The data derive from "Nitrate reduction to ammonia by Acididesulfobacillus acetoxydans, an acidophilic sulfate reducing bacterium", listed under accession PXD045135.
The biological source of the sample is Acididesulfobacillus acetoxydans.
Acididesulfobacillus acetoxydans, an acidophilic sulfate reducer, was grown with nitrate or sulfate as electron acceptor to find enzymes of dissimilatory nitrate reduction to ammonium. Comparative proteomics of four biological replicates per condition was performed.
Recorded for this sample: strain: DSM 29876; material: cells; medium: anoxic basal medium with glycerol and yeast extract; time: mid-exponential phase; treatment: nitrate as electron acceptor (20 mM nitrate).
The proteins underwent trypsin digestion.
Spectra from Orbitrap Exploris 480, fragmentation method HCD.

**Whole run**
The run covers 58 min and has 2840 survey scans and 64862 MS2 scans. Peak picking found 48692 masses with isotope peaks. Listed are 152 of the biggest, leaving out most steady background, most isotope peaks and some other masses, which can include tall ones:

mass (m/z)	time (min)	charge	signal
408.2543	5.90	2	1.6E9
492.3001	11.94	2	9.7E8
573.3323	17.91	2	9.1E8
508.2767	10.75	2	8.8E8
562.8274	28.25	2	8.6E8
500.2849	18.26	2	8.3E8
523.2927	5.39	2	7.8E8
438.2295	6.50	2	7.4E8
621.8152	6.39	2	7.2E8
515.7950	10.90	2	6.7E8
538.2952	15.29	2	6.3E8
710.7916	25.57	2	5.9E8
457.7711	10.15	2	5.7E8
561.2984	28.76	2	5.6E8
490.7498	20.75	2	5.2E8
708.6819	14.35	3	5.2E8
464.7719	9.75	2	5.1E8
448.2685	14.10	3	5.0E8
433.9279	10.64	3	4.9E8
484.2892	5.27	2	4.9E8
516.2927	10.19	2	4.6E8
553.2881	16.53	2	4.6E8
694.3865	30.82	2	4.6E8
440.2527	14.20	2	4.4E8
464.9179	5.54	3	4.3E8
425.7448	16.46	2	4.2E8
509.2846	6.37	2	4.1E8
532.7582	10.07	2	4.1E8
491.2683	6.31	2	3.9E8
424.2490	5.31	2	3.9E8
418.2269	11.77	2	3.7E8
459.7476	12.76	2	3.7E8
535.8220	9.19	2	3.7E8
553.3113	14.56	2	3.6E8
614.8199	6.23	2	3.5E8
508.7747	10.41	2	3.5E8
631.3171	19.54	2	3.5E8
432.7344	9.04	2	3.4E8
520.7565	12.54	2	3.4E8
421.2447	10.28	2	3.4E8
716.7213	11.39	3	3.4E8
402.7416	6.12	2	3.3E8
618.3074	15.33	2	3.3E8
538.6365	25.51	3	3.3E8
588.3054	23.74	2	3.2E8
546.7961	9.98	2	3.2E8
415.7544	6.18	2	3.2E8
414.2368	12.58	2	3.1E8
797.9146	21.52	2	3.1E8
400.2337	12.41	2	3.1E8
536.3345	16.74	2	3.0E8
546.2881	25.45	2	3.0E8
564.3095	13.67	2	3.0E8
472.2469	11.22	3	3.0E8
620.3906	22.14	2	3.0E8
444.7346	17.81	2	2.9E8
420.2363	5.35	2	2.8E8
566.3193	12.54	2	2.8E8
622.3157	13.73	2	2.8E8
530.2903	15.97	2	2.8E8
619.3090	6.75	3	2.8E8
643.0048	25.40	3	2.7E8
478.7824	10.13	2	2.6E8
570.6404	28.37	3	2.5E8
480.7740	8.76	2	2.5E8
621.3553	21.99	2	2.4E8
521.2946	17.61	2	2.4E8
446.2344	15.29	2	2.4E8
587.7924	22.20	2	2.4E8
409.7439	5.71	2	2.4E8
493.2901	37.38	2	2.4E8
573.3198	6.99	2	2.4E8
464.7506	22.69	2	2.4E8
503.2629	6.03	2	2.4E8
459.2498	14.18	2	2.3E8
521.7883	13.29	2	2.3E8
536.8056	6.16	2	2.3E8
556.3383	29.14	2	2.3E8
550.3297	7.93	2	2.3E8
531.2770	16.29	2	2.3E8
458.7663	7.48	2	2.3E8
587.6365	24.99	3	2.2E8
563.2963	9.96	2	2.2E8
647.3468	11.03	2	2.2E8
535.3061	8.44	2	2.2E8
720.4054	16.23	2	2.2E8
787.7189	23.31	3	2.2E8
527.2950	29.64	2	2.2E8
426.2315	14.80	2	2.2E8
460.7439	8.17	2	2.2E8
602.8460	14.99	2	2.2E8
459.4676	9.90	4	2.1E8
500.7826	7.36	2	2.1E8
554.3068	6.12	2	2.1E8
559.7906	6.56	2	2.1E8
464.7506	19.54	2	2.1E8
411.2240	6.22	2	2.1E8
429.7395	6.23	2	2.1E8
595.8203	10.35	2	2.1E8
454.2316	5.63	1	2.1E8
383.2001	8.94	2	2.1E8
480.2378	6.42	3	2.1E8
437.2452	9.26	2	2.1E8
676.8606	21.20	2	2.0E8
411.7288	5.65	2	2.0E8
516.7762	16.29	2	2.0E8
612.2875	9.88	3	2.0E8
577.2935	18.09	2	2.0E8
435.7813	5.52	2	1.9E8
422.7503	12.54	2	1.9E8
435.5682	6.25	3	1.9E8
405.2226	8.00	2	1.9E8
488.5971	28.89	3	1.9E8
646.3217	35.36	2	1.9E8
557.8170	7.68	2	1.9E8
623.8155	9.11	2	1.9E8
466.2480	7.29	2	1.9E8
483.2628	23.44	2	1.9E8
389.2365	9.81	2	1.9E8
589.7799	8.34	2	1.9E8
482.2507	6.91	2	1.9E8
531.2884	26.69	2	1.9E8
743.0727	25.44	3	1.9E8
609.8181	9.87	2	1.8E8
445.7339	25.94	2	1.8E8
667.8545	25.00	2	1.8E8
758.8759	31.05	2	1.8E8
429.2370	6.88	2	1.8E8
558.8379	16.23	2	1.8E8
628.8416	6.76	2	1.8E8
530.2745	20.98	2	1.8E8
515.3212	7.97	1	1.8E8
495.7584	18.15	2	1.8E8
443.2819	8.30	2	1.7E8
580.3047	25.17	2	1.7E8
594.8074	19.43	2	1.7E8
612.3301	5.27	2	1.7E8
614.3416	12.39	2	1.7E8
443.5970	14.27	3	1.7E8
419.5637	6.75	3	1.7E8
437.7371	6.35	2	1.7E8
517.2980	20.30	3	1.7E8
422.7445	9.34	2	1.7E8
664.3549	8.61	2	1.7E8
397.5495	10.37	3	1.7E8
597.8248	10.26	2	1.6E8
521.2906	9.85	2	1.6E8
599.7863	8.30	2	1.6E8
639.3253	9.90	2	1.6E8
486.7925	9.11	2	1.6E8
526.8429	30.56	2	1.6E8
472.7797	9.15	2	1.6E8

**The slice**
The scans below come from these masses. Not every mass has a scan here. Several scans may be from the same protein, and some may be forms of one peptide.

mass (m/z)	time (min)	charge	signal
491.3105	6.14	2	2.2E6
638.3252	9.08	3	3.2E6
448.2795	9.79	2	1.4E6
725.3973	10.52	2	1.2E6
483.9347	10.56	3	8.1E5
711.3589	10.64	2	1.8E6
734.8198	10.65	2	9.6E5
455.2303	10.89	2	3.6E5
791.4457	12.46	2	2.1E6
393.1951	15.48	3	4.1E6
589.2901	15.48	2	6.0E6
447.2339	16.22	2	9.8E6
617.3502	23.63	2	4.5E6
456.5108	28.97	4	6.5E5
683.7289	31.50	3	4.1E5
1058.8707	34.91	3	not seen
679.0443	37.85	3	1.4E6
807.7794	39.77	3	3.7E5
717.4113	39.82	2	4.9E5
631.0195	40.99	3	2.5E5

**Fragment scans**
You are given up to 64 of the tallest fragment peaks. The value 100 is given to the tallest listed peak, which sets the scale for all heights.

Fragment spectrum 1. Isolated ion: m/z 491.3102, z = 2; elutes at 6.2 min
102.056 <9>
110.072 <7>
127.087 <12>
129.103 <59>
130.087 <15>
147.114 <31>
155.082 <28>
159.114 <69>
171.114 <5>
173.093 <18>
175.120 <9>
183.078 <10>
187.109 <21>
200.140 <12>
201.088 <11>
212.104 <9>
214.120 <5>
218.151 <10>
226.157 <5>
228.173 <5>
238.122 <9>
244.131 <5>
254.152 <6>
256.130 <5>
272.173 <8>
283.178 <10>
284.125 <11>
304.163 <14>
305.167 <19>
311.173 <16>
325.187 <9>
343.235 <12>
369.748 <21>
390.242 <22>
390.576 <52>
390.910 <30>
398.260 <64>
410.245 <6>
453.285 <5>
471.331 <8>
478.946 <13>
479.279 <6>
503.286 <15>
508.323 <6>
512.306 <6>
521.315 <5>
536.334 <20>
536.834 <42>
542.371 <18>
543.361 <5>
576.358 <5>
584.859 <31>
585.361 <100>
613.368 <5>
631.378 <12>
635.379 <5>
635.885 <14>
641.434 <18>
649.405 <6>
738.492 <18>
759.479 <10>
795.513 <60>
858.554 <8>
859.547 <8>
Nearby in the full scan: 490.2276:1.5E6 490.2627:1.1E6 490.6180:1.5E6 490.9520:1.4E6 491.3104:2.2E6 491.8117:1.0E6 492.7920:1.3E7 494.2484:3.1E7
Identified fragments:
mz,ion
147.114,y_1
343.235,y_3
471.331,y_4
542.371,y_5
641.434,y_6
738.492,y_7
369.748,y_7^2
795.513,y_8
398.260,y_8^2
187.109,b_2
244.131,b_3
129.103,y_1-H2O
130.087,y_1-NH3
228.173,y_2-H2O
159.114,a_2
254.152,int VGP
325.187,int GPVA
Possible identities:
1. SVGPVAKPVK: 0.99

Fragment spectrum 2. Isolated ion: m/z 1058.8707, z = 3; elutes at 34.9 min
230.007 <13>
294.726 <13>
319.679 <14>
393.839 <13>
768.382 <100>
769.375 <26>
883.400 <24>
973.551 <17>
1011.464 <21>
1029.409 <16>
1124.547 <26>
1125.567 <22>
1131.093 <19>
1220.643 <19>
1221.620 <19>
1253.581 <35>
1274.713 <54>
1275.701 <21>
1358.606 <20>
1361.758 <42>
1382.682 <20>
Identified fragments:
mz,ion
768.382,y_6
883.400,y_7
1011.464,y_8
1124.547,y_9
1253.581,y_10
973.551,b_9
1274.713,b_12
1361.758,b_13
Possible identities:
1. AGLLYADRITTVSPTYAQEIQDPFYGER: 0.90

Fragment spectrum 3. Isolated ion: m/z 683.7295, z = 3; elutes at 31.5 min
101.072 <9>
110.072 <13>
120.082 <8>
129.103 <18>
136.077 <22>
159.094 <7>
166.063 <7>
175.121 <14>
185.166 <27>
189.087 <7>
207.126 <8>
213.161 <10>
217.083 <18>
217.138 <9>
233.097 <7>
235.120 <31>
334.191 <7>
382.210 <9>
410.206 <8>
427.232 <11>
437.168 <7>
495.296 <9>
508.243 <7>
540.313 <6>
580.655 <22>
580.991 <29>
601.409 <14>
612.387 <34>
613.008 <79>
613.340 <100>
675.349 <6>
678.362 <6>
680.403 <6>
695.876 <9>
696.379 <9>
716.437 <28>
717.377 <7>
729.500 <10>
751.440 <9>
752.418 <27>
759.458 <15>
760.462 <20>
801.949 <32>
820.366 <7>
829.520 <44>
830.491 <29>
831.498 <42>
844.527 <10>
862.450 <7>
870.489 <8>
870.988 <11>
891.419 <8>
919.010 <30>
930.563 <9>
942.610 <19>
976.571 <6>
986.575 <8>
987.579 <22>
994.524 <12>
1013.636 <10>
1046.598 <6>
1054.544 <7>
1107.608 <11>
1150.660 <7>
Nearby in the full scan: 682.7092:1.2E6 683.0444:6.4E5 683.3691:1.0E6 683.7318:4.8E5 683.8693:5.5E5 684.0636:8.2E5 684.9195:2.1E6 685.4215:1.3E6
Identified fragments:
mz,ion
175.121,y_1
601.409,y_5
729.500,y_6
844.527,y_7
1046.598,y_9
695.876,y_12^2
752.418,y_13^2
801.949,y_14^2
870.489,y_15^2
580.655,y_15^3
919.010,y_16^2
613.008,y_16^3
213.161,b_2
185.166,a_2
101.072,immonium Q
110.072,immonium H
580.991,y_15^3 13C
613.340,y_16^3 13C
696.379,y_12^2 13C
870.988,y_15^2 13C
Possible identities:
1. VLPHVLSEQAMDKLLTVR: 0.99
Probable second peptide in the scan: SEYGVAFPALVGR (2+), giving b_2 217.083, b_4 437.168, y_6 612.387, y_7 759.458, y_8 830.491

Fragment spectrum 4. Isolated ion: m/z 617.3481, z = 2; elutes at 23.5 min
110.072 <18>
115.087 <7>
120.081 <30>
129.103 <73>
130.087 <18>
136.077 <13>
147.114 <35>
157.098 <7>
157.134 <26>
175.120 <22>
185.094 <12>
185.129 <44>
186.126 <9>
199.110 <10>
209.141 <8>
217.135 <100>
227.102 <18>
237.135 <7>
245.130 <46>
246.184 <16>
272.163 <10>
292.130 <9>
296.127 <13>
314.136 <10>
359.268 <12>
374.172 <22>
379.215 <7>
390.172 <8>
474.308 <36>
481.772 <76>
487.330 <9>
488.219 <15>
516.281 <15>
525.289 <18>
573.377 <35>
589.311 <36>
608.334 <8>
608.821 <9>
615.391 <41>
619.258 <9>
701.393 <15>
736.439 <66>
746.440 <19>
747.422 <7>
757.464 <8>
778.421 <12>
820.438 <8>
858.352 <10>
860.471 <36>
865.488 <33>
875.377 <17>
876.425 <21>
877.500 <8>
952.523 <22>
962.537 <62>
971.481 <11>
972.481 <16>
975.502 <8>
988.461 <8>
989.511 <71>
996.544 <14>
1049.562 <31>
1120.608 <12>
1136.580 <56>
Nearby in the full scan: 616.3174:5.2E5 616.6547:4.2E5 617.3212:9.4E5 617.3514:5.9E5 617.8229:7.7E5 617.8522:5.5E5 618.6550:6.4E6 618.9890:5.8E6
Identified fragments:
mz,ion
175.120,y_1
474.308,y_4
573.377,y_5
736.439,y_6
865.488,y_7
962.537,y_8
481.772,y_8^2
1049.562,y_9
525.289,y_9^2
1120.608,y_10
185.129,b_2
272.163,b_3
516.281,y_9-H2O^2
157.134,a_2
296.127,int SPE-H2O
314.136,int SPE
390.172,int PEY
136.077,immonium Y
Possible identities:
1. LASPEYVSIVR: 0.99
Probable second peptide in the scan: AADRYGIEVVGVKDGFR (3+), giving y_3 379.215, y_7 778.421, b_8 876.425, y_8 877.500, b_9 975.502

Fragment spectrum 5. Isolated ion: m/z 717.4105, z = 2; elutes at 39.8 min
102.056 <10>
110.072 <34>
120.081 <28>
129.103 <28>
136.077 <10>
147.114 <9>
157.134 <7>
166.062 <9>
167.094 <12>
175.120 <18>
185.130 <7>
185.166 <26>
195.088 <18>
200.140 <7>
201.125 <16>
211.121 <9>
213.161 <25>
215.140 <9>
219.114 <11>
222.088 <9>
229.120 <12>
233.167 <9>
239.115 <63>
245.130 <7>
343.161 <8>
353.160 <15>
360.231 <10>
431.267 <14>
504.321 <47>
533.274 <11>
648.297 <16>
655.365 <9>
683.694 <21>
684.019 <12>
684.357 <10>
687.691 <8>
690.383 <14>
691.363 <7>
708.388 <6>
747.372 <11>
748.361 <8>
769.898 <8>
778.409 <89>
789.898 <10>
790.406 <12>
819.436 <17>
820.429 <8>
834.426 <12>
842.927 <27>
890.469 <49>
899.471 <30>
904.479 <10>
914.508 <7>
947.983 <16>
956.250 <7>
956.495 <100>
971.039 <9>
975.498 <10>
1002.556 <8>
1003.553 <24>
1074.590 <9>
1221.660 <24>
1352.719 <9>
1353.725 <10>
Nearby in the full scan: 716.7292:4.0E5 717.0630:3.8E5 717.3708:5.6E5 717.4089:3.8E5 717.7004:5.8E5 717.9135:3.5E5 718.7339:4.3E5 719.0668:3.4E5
Identified fragments:
mz,ion
147.114,y_1
504.321,y_4
690.383,y_6
819.436,y_7
890.469,y_8
1003.553,y_9
1074.590,y_10
1221.660,y_11
213.161,b_2
360.231,b_3
431.267,b_4
129.103,y_1-H2O
185.166,a_2
102.056,immonium E
120.081,immonium F
Possible identities:
1. IVFAIAEADPFIK: 0.99

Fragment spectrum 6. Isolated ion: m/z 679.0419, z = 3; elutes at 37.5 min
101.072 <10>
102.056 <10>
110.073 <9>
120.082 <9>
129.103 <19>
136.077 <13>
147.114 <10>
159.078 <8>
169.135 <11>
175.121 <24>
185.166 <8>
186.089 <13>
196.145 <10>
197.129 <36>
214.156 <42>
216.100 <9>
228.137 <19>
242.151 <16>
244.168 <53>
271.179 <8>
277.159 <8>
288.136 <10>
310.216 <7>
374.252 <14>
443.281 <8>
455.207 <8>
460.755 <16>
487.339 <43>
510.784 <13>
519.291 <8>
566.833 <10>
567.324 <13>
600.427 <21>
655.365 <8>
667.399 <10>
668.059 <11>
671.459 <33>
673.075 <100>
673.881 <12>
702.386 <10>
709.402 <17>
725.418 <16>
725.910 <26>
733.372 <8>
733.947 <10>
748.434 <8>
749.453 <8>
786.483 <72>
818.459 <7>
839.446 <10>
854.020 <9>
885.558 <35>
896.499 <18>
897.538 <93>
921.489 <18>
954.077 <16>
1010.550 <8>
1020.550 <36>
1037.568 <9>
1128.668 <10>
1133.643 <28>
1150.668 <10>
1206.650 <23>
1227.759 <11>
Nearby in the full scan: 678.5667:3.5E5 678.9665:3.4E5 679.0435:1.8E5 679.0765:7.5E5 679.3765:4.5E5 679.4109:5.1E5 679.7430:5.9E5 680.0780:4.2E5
Identified fragments:
mz,ion
147.114,y_1
244.168,y_2
702.386,y_6
839.446,y_7
725.418,y_13^2
818.459,y_14^2
186.089,b_3
896.499,b_17^2
129.103,y_1-H2O
110.073,immonium H
120.082,immonium F
Possible identities:
1. GGAITWPVITSLHPVFDPK: 0.90
Probable second peptide in the scan: QLSQLRPDVLVDAILAKR (3+), giving y_1 175.121, b_2 242.151, y_3 374.252, y_4 487.339, y_5 600.427, y_6 671.459, y_8 885.558, b_10 1150.668

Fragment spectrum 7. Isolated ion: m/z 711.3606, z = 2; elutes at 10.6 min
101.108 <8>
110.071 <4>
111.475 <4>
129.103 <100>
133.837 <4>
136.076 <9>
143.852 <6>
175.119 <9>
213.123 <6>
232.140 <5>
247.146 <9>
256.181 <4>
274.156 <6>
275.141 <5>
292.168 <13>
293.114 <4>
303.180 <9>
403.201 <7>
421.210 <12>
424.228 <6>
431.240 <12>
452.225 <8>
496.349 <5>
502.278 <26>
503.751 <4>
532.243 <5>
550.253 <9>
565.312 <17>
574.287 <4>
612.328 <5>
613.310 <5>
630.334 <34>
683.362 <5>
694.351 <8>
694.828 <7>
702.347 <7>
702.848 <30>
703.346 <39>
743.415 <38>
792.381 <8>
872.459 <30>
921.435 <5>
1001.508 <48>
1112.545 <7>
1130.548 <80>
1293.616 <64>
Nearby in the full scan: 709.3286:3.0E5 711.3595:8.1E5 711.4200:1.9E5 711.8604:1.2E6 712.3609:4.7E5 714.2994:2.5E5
Identified fragments:
mz,ion
175.119,y_1
232.140,y_2
303.180,y_3
431.240,y_4
502.278,y_5
630.334,y_6
743.415,y_7
872.459,y_8
1001.508,y_9
1130.548,y_10
1293.616,y_11
292.168,b_2
421.210,b_3
550.253,b_4
792.381,b_6
613.310,y_6-NH3
1112.545,y_10-H2O
274.156,b_2-H2O
275.141,b_2-NH3
403.201,b_3-H2O
532.243,b_4-H2O
101.108,a_1
702.347,parent-H2O^2
702.848,parent-NH3^2
293.114,int YE
136.076,immonium Y
703.346,parent-NH3^2 13C
Possible identities:
1. KYEEELQAQAGR: 0.99

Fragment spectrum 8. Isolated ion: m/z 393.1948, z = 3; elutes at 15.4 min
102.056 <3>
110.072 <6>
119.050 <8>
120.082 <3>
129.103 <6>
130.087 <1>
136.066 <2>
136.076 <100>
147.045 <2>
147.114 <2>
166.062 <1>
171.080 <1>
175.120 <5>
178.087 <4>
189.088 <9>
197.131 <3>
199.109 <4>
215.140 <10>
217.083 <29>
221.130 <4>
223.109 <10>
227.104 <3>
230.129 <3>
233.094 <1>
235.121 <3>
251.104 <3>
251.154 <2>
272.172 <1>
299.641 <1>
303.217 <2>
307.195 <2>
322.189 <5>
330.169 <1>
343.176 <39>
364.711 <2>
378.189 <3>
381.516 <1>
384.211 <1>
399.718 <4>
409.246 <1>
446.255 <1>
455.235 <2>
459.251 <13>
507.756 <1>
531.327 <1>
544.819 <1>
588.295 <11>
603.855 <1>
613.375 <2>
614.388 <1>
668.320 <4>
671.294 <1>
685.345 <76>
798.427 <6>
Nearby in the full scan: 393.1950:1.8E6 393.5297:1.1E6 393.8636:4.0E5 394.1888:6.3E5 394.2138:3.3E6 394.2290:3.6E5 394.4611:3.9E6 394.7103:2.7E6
Identified fragments:
mz,ion
175.120,y_1
322.189,y_2
459.251,y_3
230.129,y_3^2
588.295,y_4
685.345,y_5
343.176,y_5^2
798.427,y_6
399.718,y_6^2
507.756,y_8^2
251.104,b_2
668.320,y_5-NH3
455.235,y_7-H2O^2
233.094,b_2-H2O
223.109,a_2
189.088,int SE-CO
199.109,int PE-CO
217.083,int SE
227.104,int PE
330.169,int SEI
102.056,immonium E
110.072,immonium H
120.082,immonium F
136.076,immonium Y
Possible identities:
1. YSEIPEHFR: 0.99

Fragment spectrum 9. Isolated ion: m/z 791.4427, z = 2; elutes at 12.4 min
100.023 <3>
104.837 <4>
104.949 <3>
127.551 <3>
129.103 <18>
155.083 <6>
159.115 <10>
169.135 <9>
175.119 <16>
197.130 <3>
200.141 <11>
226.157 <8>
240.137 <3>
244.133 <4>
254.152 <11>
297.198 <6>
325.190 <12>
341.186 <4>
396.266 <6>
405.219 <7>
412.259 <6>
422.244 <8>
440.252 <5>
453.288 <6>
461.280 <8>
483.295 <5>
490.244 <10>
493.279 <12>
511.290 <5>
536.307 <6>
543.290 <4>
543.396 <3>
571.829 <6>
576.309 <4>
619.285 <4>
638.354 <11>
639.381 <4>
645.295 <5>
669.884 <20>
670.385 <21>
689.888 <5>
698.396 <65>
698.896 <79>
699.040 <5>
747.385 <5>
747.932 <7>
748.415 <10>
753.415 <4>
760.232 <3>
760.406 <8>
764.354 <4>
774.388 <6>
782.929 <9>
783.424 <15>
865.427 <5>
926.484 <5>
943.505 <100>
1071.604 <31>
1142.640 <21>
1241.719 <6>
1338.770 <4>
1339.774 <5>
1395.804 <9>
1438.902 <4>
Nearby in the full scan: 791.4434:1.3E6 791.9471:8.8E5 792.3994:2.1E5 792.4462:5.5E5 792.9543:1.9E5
Against scan 1, this peptide measures about 600.26 Da heavier. The peaks in common include scan 1's b_3. Shifted by that mass: that scan's y_1 to 747.385 (y_5 here), y_3 to 943.505 (y_7 here), y_4 to 1071.604 (y_8 here), y_5 to 1142.640 (y_9 here), y_6 to 1241.719 (y_10 here).
Identified fragments:
mz,ion
175.119,y_1
490.244,y_3
619.285,y_4
747.385,y_5
943.505,y_7
1071.604,y_8
536.307,y_8^2
1142.640,y_9
571.829,y_9^2
1241.719,y_10
1338.770,y_11
669.884,y_11^2
1395.804,y_12
698.396,y_12^2
747.932,y_13^2
244.133,b_3
341.186,b_4
440.252,b_5
511.290,b_6
639.381,b_7
926.484,y_7-NH3
689.888,y_12-NH3^2
422.244,b_5-H2O
493.279,b_6-H2O
159.115,a_2
412.259,a_5
483.295,a_6
782.929,parent-NH3^2
155.083,int GP
169.135,int PV-CO
197.130,int PV
200.141,int AK
226.157,int KP
254.152,int VGP
325.190,int GPVA
396.266,int PVAK
670.385,y_11^2 13C
698.896,y_12^2 13C
783.424,parent-NH3^2 13C
1339.774,y_11 13C
Possible identities:
1. SVGPVAKPVKEWER: 0.99

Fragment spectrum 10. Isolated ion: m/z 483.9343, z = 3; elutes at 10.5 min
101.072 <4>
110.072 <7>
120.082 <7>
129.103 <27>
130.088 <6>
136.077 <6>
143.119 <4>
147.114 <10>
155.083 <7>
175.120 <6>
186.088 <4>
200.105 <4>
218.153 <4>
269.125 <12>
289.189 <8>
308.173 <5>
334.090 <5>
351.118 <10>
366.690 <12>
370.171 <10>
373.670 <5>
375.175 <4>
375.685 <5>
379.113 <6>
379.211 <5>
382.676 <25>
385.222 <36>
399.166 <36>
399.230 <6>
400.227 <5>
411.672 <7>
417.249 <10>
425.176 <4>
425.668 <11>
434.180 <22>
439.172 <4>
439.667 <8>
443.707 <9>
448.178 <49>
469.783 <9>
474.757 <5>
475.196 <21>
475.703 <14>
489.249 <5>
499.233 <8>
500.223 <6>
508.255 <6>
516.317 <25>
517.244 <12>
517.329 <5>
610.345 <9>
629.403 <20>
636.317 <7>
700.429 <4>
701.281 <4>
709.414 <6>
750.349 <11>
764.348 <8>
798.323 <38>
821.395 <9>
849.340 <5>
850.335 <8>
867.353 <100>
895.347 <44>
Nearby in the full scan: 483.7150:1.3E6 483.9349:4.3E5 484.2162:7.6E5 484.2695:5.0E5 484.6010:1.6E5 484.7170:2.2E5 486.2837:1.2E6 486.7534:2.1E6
Identified fragments:
mz,ion
147.114,y_1
218.153,y_2
289.189,y_3
417.249,y_4
516.317,y_5
629.403,y_6
308.173,b_3
379.211,b_4
508.255,b_5
636.317,b_6
375.685,b_7^2
821.395,b_8
129.103,y_1-H2O
130.088,y_1-NH3
400.227,y_4-NH3
399.230,y_8-NH3^2
143.119,a_2
101.072,immonium Q
110.072,immonium H
Possible identities:
1. AVHAEQNALVQAAK: 0.99

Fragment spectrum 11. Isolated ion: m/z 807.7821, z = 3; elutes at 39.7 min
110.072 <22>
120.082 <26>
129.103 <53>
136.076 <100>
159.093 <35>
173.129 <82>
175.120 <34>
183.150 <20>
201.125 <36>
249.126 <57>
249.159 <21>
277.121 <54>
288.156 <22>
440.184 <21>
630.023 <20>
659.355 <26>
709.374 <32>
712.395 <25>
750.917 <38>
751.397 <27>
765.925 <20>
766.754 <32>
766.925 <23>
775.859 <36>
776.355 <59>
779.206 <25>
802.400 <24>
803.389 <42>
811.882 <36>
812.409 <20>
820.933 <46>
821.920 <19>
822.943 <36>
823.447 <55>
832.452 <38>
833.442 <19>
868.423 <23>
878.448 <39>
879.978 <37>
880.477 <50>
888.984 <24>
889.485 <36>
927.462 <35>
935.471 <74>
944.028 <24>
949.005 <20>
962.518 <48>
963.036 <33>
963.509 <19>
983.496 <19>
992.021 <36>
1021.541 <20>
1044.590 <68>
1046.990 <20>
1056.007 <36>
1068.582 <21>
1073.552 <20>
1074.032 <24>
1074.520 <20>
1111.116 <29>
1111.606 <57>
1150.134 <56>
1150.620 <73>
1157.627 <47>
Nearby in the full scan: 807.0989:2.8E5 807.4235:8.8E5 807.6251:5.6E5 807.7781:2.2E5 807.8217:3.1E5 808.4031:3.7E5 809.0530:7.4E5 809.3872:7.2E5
Identified fragments:
mz,ion
1044.590,y_9
750.917,y_15^2
832.452,y_16^2
888.984,y_17^2
962.518,y_18^2
1111.116,y_21^2
201.125,b_2
288.156,b_3
129.103,y_1-H2O
823.447,y_16-H2O^2
879.978,y_17-H2O^2
880.477,y_17-NH3^2
173.129,a_2
120.082,immonium F
136.076,immonium Y
889.485,y_17^2 13C
Possible identities:
1. TVSPLFLYGAGSALPELRAPSFK: 0.90

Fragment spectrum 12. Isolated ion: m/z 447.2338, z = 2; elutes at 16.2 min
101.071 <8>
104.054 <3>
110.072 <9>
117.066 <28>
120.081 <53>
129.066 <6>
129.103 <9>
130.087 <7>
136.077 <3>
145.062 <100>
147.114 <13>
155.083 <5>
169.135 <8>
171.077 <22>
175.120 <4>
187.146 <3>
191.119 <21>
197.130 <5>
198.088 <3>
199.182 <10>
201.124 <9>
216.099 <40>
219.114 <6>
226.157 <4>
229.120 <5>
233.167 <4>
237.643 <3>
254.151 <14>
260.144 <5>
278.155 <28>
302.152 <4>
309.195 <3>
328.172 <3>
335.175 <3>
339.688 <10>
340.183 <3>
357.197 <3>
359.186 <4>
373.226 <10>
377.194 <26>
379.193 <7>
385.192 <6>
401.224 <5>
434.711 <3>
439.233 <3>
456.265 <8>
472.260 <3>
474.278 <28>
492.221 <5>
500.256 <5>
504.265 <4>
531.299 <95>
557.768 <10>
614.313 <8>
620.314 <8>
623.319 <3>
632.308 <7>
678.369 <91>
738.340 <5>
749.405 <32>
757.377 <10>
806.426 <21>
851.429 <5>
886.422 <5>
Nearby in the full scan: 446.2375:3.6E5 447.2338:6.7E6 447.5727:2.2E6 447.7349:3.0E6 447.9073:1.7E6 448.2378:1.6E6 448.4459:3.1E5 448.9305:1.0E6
Identified fragments:
mz,ion
147.114,y_1
278.155,y_2
474.278,y_4
237.643,y_4^2
531.299,y_5
678.369,y_6
339.688,y_6^2
749.405,y_7
806.426,y_8
145.062,b_2
216.099,b_3
129.103,y_1-H2O
130.087,y_1-NH3
260.144,y_2-H2O
456.265,y_4-H2O
198.088,b_3-H2O
117.066,a_2
101.071,int GA-CO
129.066,int GA
155.083,int GP
169.135,int PV-CO
191.119,int AF-CO
197.130,int PV
219.114,int AF
254.151,int GPV
302.152,int FGP
328.172,int PVM
385.192,int GPVM
104.054,immonium M
120.081,immonium F
Possible identities:
1. SGAFGPVMK: 0.99

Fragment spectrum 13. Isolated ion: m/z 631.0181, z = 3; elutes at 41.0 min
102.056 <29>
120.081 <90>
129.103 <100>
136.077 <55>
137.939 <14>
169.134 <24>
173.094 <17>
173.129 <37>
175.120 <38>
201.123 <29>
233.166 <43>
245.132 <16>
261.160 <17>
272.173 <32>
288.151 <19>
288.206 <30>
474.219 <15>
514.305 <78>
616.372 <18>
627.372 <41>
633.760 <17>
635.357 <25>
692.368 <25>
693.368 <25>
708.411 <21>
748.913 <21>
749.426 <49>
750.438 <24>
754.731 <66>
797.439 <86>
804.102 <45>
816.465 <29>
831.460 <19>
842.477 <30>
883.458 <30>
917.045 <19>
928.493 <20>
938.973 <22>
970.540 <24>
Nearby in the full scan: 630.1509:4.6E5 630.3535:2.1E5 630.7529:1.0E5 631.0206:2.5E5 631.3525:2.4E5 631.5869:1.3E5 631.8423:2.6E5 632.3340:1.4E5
Compared with scan 11, the neutral mass is about 530.29 Da lighter. Shared peaks include that scan's b_2 and b_3. Shifted by that mass: that scan's y_9 to 514.305 (y_4 here).
Identified fragments:
mz,ion
175.120,y_1
288.206,y_2
514.305,y_4
627.372,y_5
842.477,y_8
970.540,y_10
201.123,b_2
288.151,b_3
173.129,a_2
102.056,immonium E
120.081,immonium F
136.077,immonium Y
Possible identities:
1. TVSPLFLYGAGSALPELR: 0.90

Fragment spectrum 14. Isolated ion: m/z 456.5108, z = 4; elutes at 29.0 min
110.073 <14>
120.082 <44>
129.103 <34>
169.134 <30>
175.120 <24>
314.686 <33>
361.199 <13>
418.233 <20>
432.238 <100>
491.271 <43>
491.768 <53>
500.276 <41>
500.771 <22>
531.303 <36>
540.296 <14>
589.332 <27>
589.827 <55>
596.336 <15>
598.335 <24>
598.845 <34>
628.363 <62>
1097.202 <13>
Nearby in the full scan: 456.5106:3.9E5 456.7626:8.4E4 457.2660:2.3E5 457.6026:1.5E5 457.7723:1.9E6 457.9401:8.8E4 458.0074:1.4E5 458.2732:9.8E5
Identified fragments:
mz,ion
175.120,y_1
361.199,y_2
432.238,y_3
531.303,y_4
628.363,y_5
314.686,y_5^2
500.276,b_8^2
598.335,b_10^2
596.336,y_10-H2O^2
418.233,b_7-NH3^2
491.271,b_8-H2O^2
491.768,b_8-NH3^2
540.296,b_9-NH3^2
589.332,b_10-H2O^2
589.827,b_10-NH3^2
110.073,immonium H
120.082,immonium F
Possible identities:
1. QFKPITHFPVPVAWR: 0.90

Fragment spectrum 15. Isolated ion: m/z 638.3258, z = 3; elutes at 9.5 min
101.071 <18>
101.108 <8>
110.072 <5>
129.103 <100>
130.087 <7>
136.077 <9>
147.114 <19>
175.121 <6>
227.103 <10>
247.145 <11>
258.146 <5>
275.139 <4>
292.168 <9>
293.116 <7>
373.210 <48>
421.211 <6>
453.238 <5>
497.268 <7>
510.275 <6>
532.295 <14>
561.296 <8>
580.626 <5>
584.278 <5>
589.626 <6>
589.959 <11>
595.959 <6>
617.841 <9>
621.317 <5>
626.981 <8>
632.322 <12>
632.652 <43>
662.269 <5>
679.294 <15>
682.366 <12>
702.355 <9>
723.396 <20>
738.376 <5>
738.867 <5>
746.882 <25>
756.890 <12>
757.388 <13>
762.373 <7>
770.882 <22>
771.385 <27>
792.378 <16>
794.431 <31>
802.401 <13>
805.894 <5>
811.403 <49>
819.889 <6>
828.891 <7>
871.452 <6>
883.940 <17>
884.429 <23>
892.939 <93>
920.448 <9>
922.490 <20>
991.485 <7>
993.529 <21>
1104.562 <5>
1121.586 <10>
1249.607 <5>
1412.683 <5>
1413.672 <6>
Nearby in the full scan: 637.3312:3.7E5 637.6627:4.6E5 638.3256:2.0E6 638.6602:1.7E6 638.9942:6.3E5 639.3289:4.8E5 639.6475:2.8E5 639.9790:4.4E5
Against scan 7, this peptide measures about 491.25 Da heavier. Recurring here: that scan's b_2, b_3 and b_6. Shifted by that mass: that scan's y_2 to 723.396 (y_6 here), y_3 to 794.431 (y_7 here), y_4 to 922.490 (y_8 here), y_5 to 993.529 (y_9 here), y_6 to 1121.586 (y_10 here).
Identified fragments:
mz,ion
147.114,y_1
373.210,y_3
510.275,y_4
723.396,y_6
794.431,y_7
922.490,y_8
993.529,y_9
497.268,y_9^2
1121.586,y_10
561.296,y_10^2
617.841,y_11^2
682.366,y_12^2
746.882,y_13^2
811.403,y_14^2
892.939,y_15^2
292.168,b_2
421.211,b_3
679.294,b_5
792.378,b_6
920.448,b_7
991.485,b_8
702.355,b_12^2
770.882,b_13^2
883.940,b_15^2
129.103,y_1-H2O
130.087,y_1-NH3
258.146,y_2-H2O
453.238,y_8-NH3^2
1104.562,y_10-NH3
738.376,y_13-NH3^2
802.401,y_14-H2O^2
884.429,y_15-NH3^2
275.139,b_2-NH3
662.269,b_5-NH3
762.373,b_13-NH3^2
101.108,a_1
632.322,parent-H2O^3
632.652,parent-NH3^3
227.103,int PE
293.116,int YE
101.071,immonium Q
110.072,immonium H
136.077,immonium Y
771.385,b_13^2 13C
Possible identities:
1. KYEEELQAQAGRHPEK: 0.99

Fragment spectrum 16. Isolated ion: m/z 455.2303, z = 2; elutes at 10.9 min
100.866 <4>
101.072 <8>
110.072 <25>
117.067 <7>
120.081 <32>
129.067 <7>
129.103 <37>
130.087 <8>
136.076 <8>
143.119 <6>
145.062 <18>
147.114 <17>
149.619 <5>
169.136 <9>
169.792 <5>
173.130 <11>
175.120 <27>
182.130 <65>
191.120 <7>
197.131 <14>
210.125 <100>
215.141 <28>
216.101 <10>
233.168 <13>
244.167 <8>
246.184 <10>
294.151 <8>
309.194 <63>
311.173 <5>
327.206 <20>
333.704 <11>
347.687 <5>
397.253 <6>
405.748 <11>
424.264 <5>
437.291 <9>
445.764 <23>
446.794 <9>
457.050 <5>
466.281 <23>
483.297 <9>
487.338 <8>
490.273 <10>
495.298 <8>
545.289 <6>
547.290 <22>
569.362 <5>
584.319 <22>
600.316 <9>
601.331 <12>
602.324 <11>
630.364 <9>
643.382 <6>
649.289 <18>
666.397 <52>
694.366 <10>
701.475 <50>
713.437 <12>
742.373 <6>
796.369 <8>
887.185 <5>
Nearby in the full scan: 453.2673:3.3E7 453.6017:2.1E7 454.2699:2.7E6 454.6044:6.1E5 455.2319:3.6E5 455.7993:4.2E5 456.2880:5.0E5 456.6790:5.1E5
Compared with scan 12, the neutral mass is about 15.99 Da heavier. Shared peaks include scan 12's b_2, b_3 and y_1. Moved by the same mass, divided by the ion's charge: that scan's y_2 to 294.151, y_4 to 490.273, y_6 to 694.366, y_6^2 to 347.687.
Identified fragments:
mz,ion
147.114,y_1
294.151,y_2
490.273,y_4
694.366,y_6
347.687,y_6^2
145.062,b_2
216.101,b_3
129.103,y_1-H2O
130.087,y_1-NH3
483.297,y_5-CH4SO
630.364,y_6-CH4SO
117.067,a_2
120.081,immonium F
Possible identities:
1. SGAFGPVM[Oxidation]K: 0.90

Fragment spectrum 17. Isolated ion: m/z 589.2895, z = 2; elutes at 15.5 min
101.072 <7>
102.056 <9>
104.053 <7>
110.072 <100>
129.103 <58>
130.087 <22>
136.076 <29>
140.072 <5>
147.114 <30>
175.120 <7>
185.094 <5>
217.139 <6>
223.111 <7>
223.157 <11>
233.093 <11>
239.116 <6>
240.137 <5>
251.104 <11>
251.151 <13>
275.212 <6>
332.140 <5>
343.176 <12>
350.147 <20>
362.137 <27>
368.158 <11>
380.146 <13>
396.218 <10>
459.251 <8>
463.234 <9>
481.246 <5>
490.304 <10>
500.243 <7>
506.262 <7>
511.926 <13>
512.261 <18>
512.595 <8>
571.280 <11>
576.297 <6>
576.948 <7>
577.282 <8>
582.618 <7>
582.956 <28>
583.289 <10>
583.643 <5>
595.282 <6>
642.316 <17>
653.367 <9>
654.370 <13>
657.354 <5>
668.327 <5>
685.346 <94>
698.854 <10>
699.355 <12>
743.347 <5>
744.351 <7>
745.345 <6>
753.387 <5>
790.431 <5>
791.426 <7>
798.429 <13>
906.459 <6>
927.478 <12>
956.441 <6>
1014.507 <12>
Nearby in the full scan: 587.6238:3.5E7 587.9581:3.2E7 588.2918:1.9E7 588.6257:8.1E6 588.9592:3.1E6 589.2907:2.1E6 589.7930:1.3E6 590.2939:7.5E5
Same neutral mass as scan 8, at another charge and at about the same time. The peaks in common include scan 8's b_2, y_1, y_3, y_5, y_5^2 and y_6.
Identified fragments:
mz,ion
175.120,y_1
459.251,y_3
685.346,y_5
343.176,y_5^2
798.429,y_6
927.478,y_7
1014.507,y_8
251.104,b_2
380.146,b_3
233.093,b_2-H2O
362.137,b_3-H2O
223.111,a_2
102.056,immonium E
110.072,immonium H
136.076,immonium Y
Possible identities:
1. YSEIPEHFR: 0.99
Probable second peptide in the scan: KVKHETSLEFNSADQAAGMHR (4+), giving y_4 500.243, y_5 571.280, y_6 642.316, y_9 956.441

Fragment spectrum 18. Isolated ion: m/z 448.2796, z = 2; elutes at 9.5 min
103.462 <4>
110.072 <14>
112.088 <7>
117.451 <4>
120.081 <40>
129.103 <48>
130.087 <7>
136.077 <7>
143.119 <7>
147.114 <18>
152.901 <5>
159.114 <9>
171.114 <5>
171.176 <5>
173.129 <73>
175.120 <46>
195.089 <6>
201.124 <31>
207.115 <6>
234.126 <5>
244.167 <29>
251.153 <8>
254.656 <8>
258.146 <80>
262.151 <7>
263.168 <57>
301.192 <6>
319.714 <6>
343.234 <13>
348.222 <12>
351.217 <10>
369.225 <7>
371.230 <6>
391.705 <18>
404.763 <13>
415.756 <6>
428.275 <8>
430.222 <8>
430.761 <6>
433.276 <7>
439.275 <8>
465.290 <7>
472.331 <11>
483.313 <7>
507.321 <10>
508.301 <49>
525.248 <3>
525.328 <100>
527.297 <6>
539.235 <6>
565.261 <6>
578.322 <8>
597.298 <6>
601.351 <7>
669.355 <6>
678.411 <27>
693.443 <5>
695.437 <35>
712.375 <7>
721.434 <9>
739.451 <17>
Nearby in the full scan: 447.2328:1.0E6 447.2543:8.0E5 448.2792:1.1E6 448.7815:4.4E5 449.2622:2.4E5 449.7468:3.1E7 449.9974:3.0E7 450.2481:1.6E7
Identified fragments:
mz,ion
175.120,y_1
428.275,y_3
525.328,y_4
263.168,y_4^2
695.437,y_6
348.222,y_6^2
404.763,y_7^2
201.124,b_2
258.146,b_3
371.230,b_4
721.434,b_7
507.321,y_4-H2O
508.301,y_4-NH3
254.656,y_4-NH3^2
678.411,y_6-NH3
173.129,a_2
343.234,a_4
693.443,a_7
439.275,parent-H2O^2
143.119,int LG-CO
171.114,int LG
351.217,int PPR
112.088,immonium R-NH3
Possible identities:
1. SLGLPPRR: 0.99

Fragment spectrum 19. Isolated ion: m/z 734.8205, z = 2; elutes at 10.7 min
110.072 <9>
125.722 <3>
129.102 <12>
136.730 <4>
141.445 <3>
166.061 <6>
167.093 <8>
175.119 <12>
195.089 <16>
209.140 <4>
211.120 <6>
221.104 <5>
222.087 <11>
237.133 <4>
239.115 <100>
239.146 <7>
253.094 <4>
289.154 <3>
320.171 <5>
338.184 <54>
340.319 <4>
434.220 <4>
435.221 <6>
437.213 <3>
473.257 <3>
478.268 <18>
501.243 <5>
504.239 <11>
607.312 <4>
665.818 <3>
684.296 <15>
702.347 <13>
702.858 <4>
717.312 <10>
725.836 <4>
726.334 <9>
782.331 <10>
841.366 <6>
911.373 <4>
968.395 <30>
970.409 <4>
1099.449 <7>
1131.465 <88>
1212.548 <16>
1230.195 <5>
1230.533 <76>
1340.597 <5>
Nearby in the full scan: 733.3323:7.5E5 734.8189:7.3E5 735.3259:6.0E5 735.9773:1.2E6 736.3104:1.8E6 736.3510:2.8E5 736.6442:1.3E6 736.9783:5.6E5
Identified fragments:
mz,ion
175.119,y_1
504.239,y_4
782.331,y_6
911.373,y_7
968.395,y_8
1131.465,y_9
1230.533,y_10
684.296,y_11^2
239.115,b_2
338.184,b_3
501.243,b_4
221.104,b_2-H2O
320.171,b_3-H2O
211.120,a_2
209.140,int HV-CO
237.133,int HV
110.072,immonium H
Possible identities:
1. THVYGEYDEAER: 0.90

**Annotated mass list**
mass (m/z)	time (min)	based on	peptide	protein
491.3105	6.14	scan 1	SVGPVAKPVK	Nitrate reductase (A0A8S0Y2E4)
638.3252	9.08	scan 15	KYEEELQAQAGRHPEK	glgA
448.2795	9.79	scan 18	SLGLPPRR	glgA
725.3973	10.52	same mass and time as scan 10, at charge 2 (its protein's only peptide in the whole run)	AVHAEQNALVQAAK	dCMP deaminase (A0A8S0XUU1) (rests on one peptide)
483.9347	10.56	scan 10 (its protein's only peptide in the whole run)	AVHAEQNALVQAAK	dCMP deaminase (A0A8S0XUU1) (rests on one peptide)
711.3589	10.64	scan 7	KYEEELQAQAGR	glgA
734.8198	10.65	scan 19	THVYGEYDEAER	glgA
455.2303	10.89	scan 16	SGAFGPVM[Oxidation]K	CRISPR-associated protein Cmr1 (A0A8S0Y046)
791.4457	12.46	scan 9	SVGPVAKPVKEWER	Nitrate reductase (A0A8S0Y2E4)
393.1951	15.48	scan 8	YSEIPEHFR	glgA
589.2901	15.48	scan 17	YSEIPEHFR	glgA
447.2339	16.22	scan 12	SGAFGPVMK	CRISPR-associated protein Cmr1 (A0A8S0Y046)
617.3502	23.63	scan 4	LASPEYVSIVR	CRISPR-associated protein Cmr1 (A0A8S0Y046)
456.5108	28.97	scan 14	QFKPITHFPVPVAWR	glgA
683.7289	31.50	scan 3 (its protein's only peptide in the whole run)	VLPHVLSEQAMDKLLTVR	xerD (rests on one peptide)
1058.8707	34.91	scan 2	AGLLYADRITTVSPTYAQEIQDPFYGER	glgA
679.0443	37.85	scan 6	GGAITWPVITSLHPVFDPK	CRISPR-associated protein Cmr1 (A0A8S0Y046)
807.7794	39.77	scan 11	TVSPLFLYGAGSALPELRAPSFK	CRISPR-associated protein Cmr1 (A0A8S0Y046)
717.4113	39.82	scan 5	IVFAIAEADPFIK	glgA
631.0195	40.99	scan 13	TVSPLFLYGAGSALPELR	CRISPR-associated protein Cmr1 (A0A8S0Y046)

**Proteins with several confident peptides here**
- Scans 1 and 9: 2 peptides of Nitrate reductase (DEACI_1358, A0A8S0Y2E4). These scans cover residues 223-236 of its 242 residues.
- Scans 2, 5, 7, 8, 14, 15, 17, 18 and 19: 8 peptides of Glycogen synthase (glgA, A0A8S0X0U8). These scans cover residues 3-15, 44-52, 54-68, 96-107, 204-231, 284-291 and 334-349 of its 476 residues.
- Scans 4, 6, 11, 12, 13 and 16: 5 peptides of CRISPR-associated protein Cmr1 (DEACI_0434, A0A8S0Y046). These scans cover residues 10-32, 77-85 and 251-280 of its 303 residues.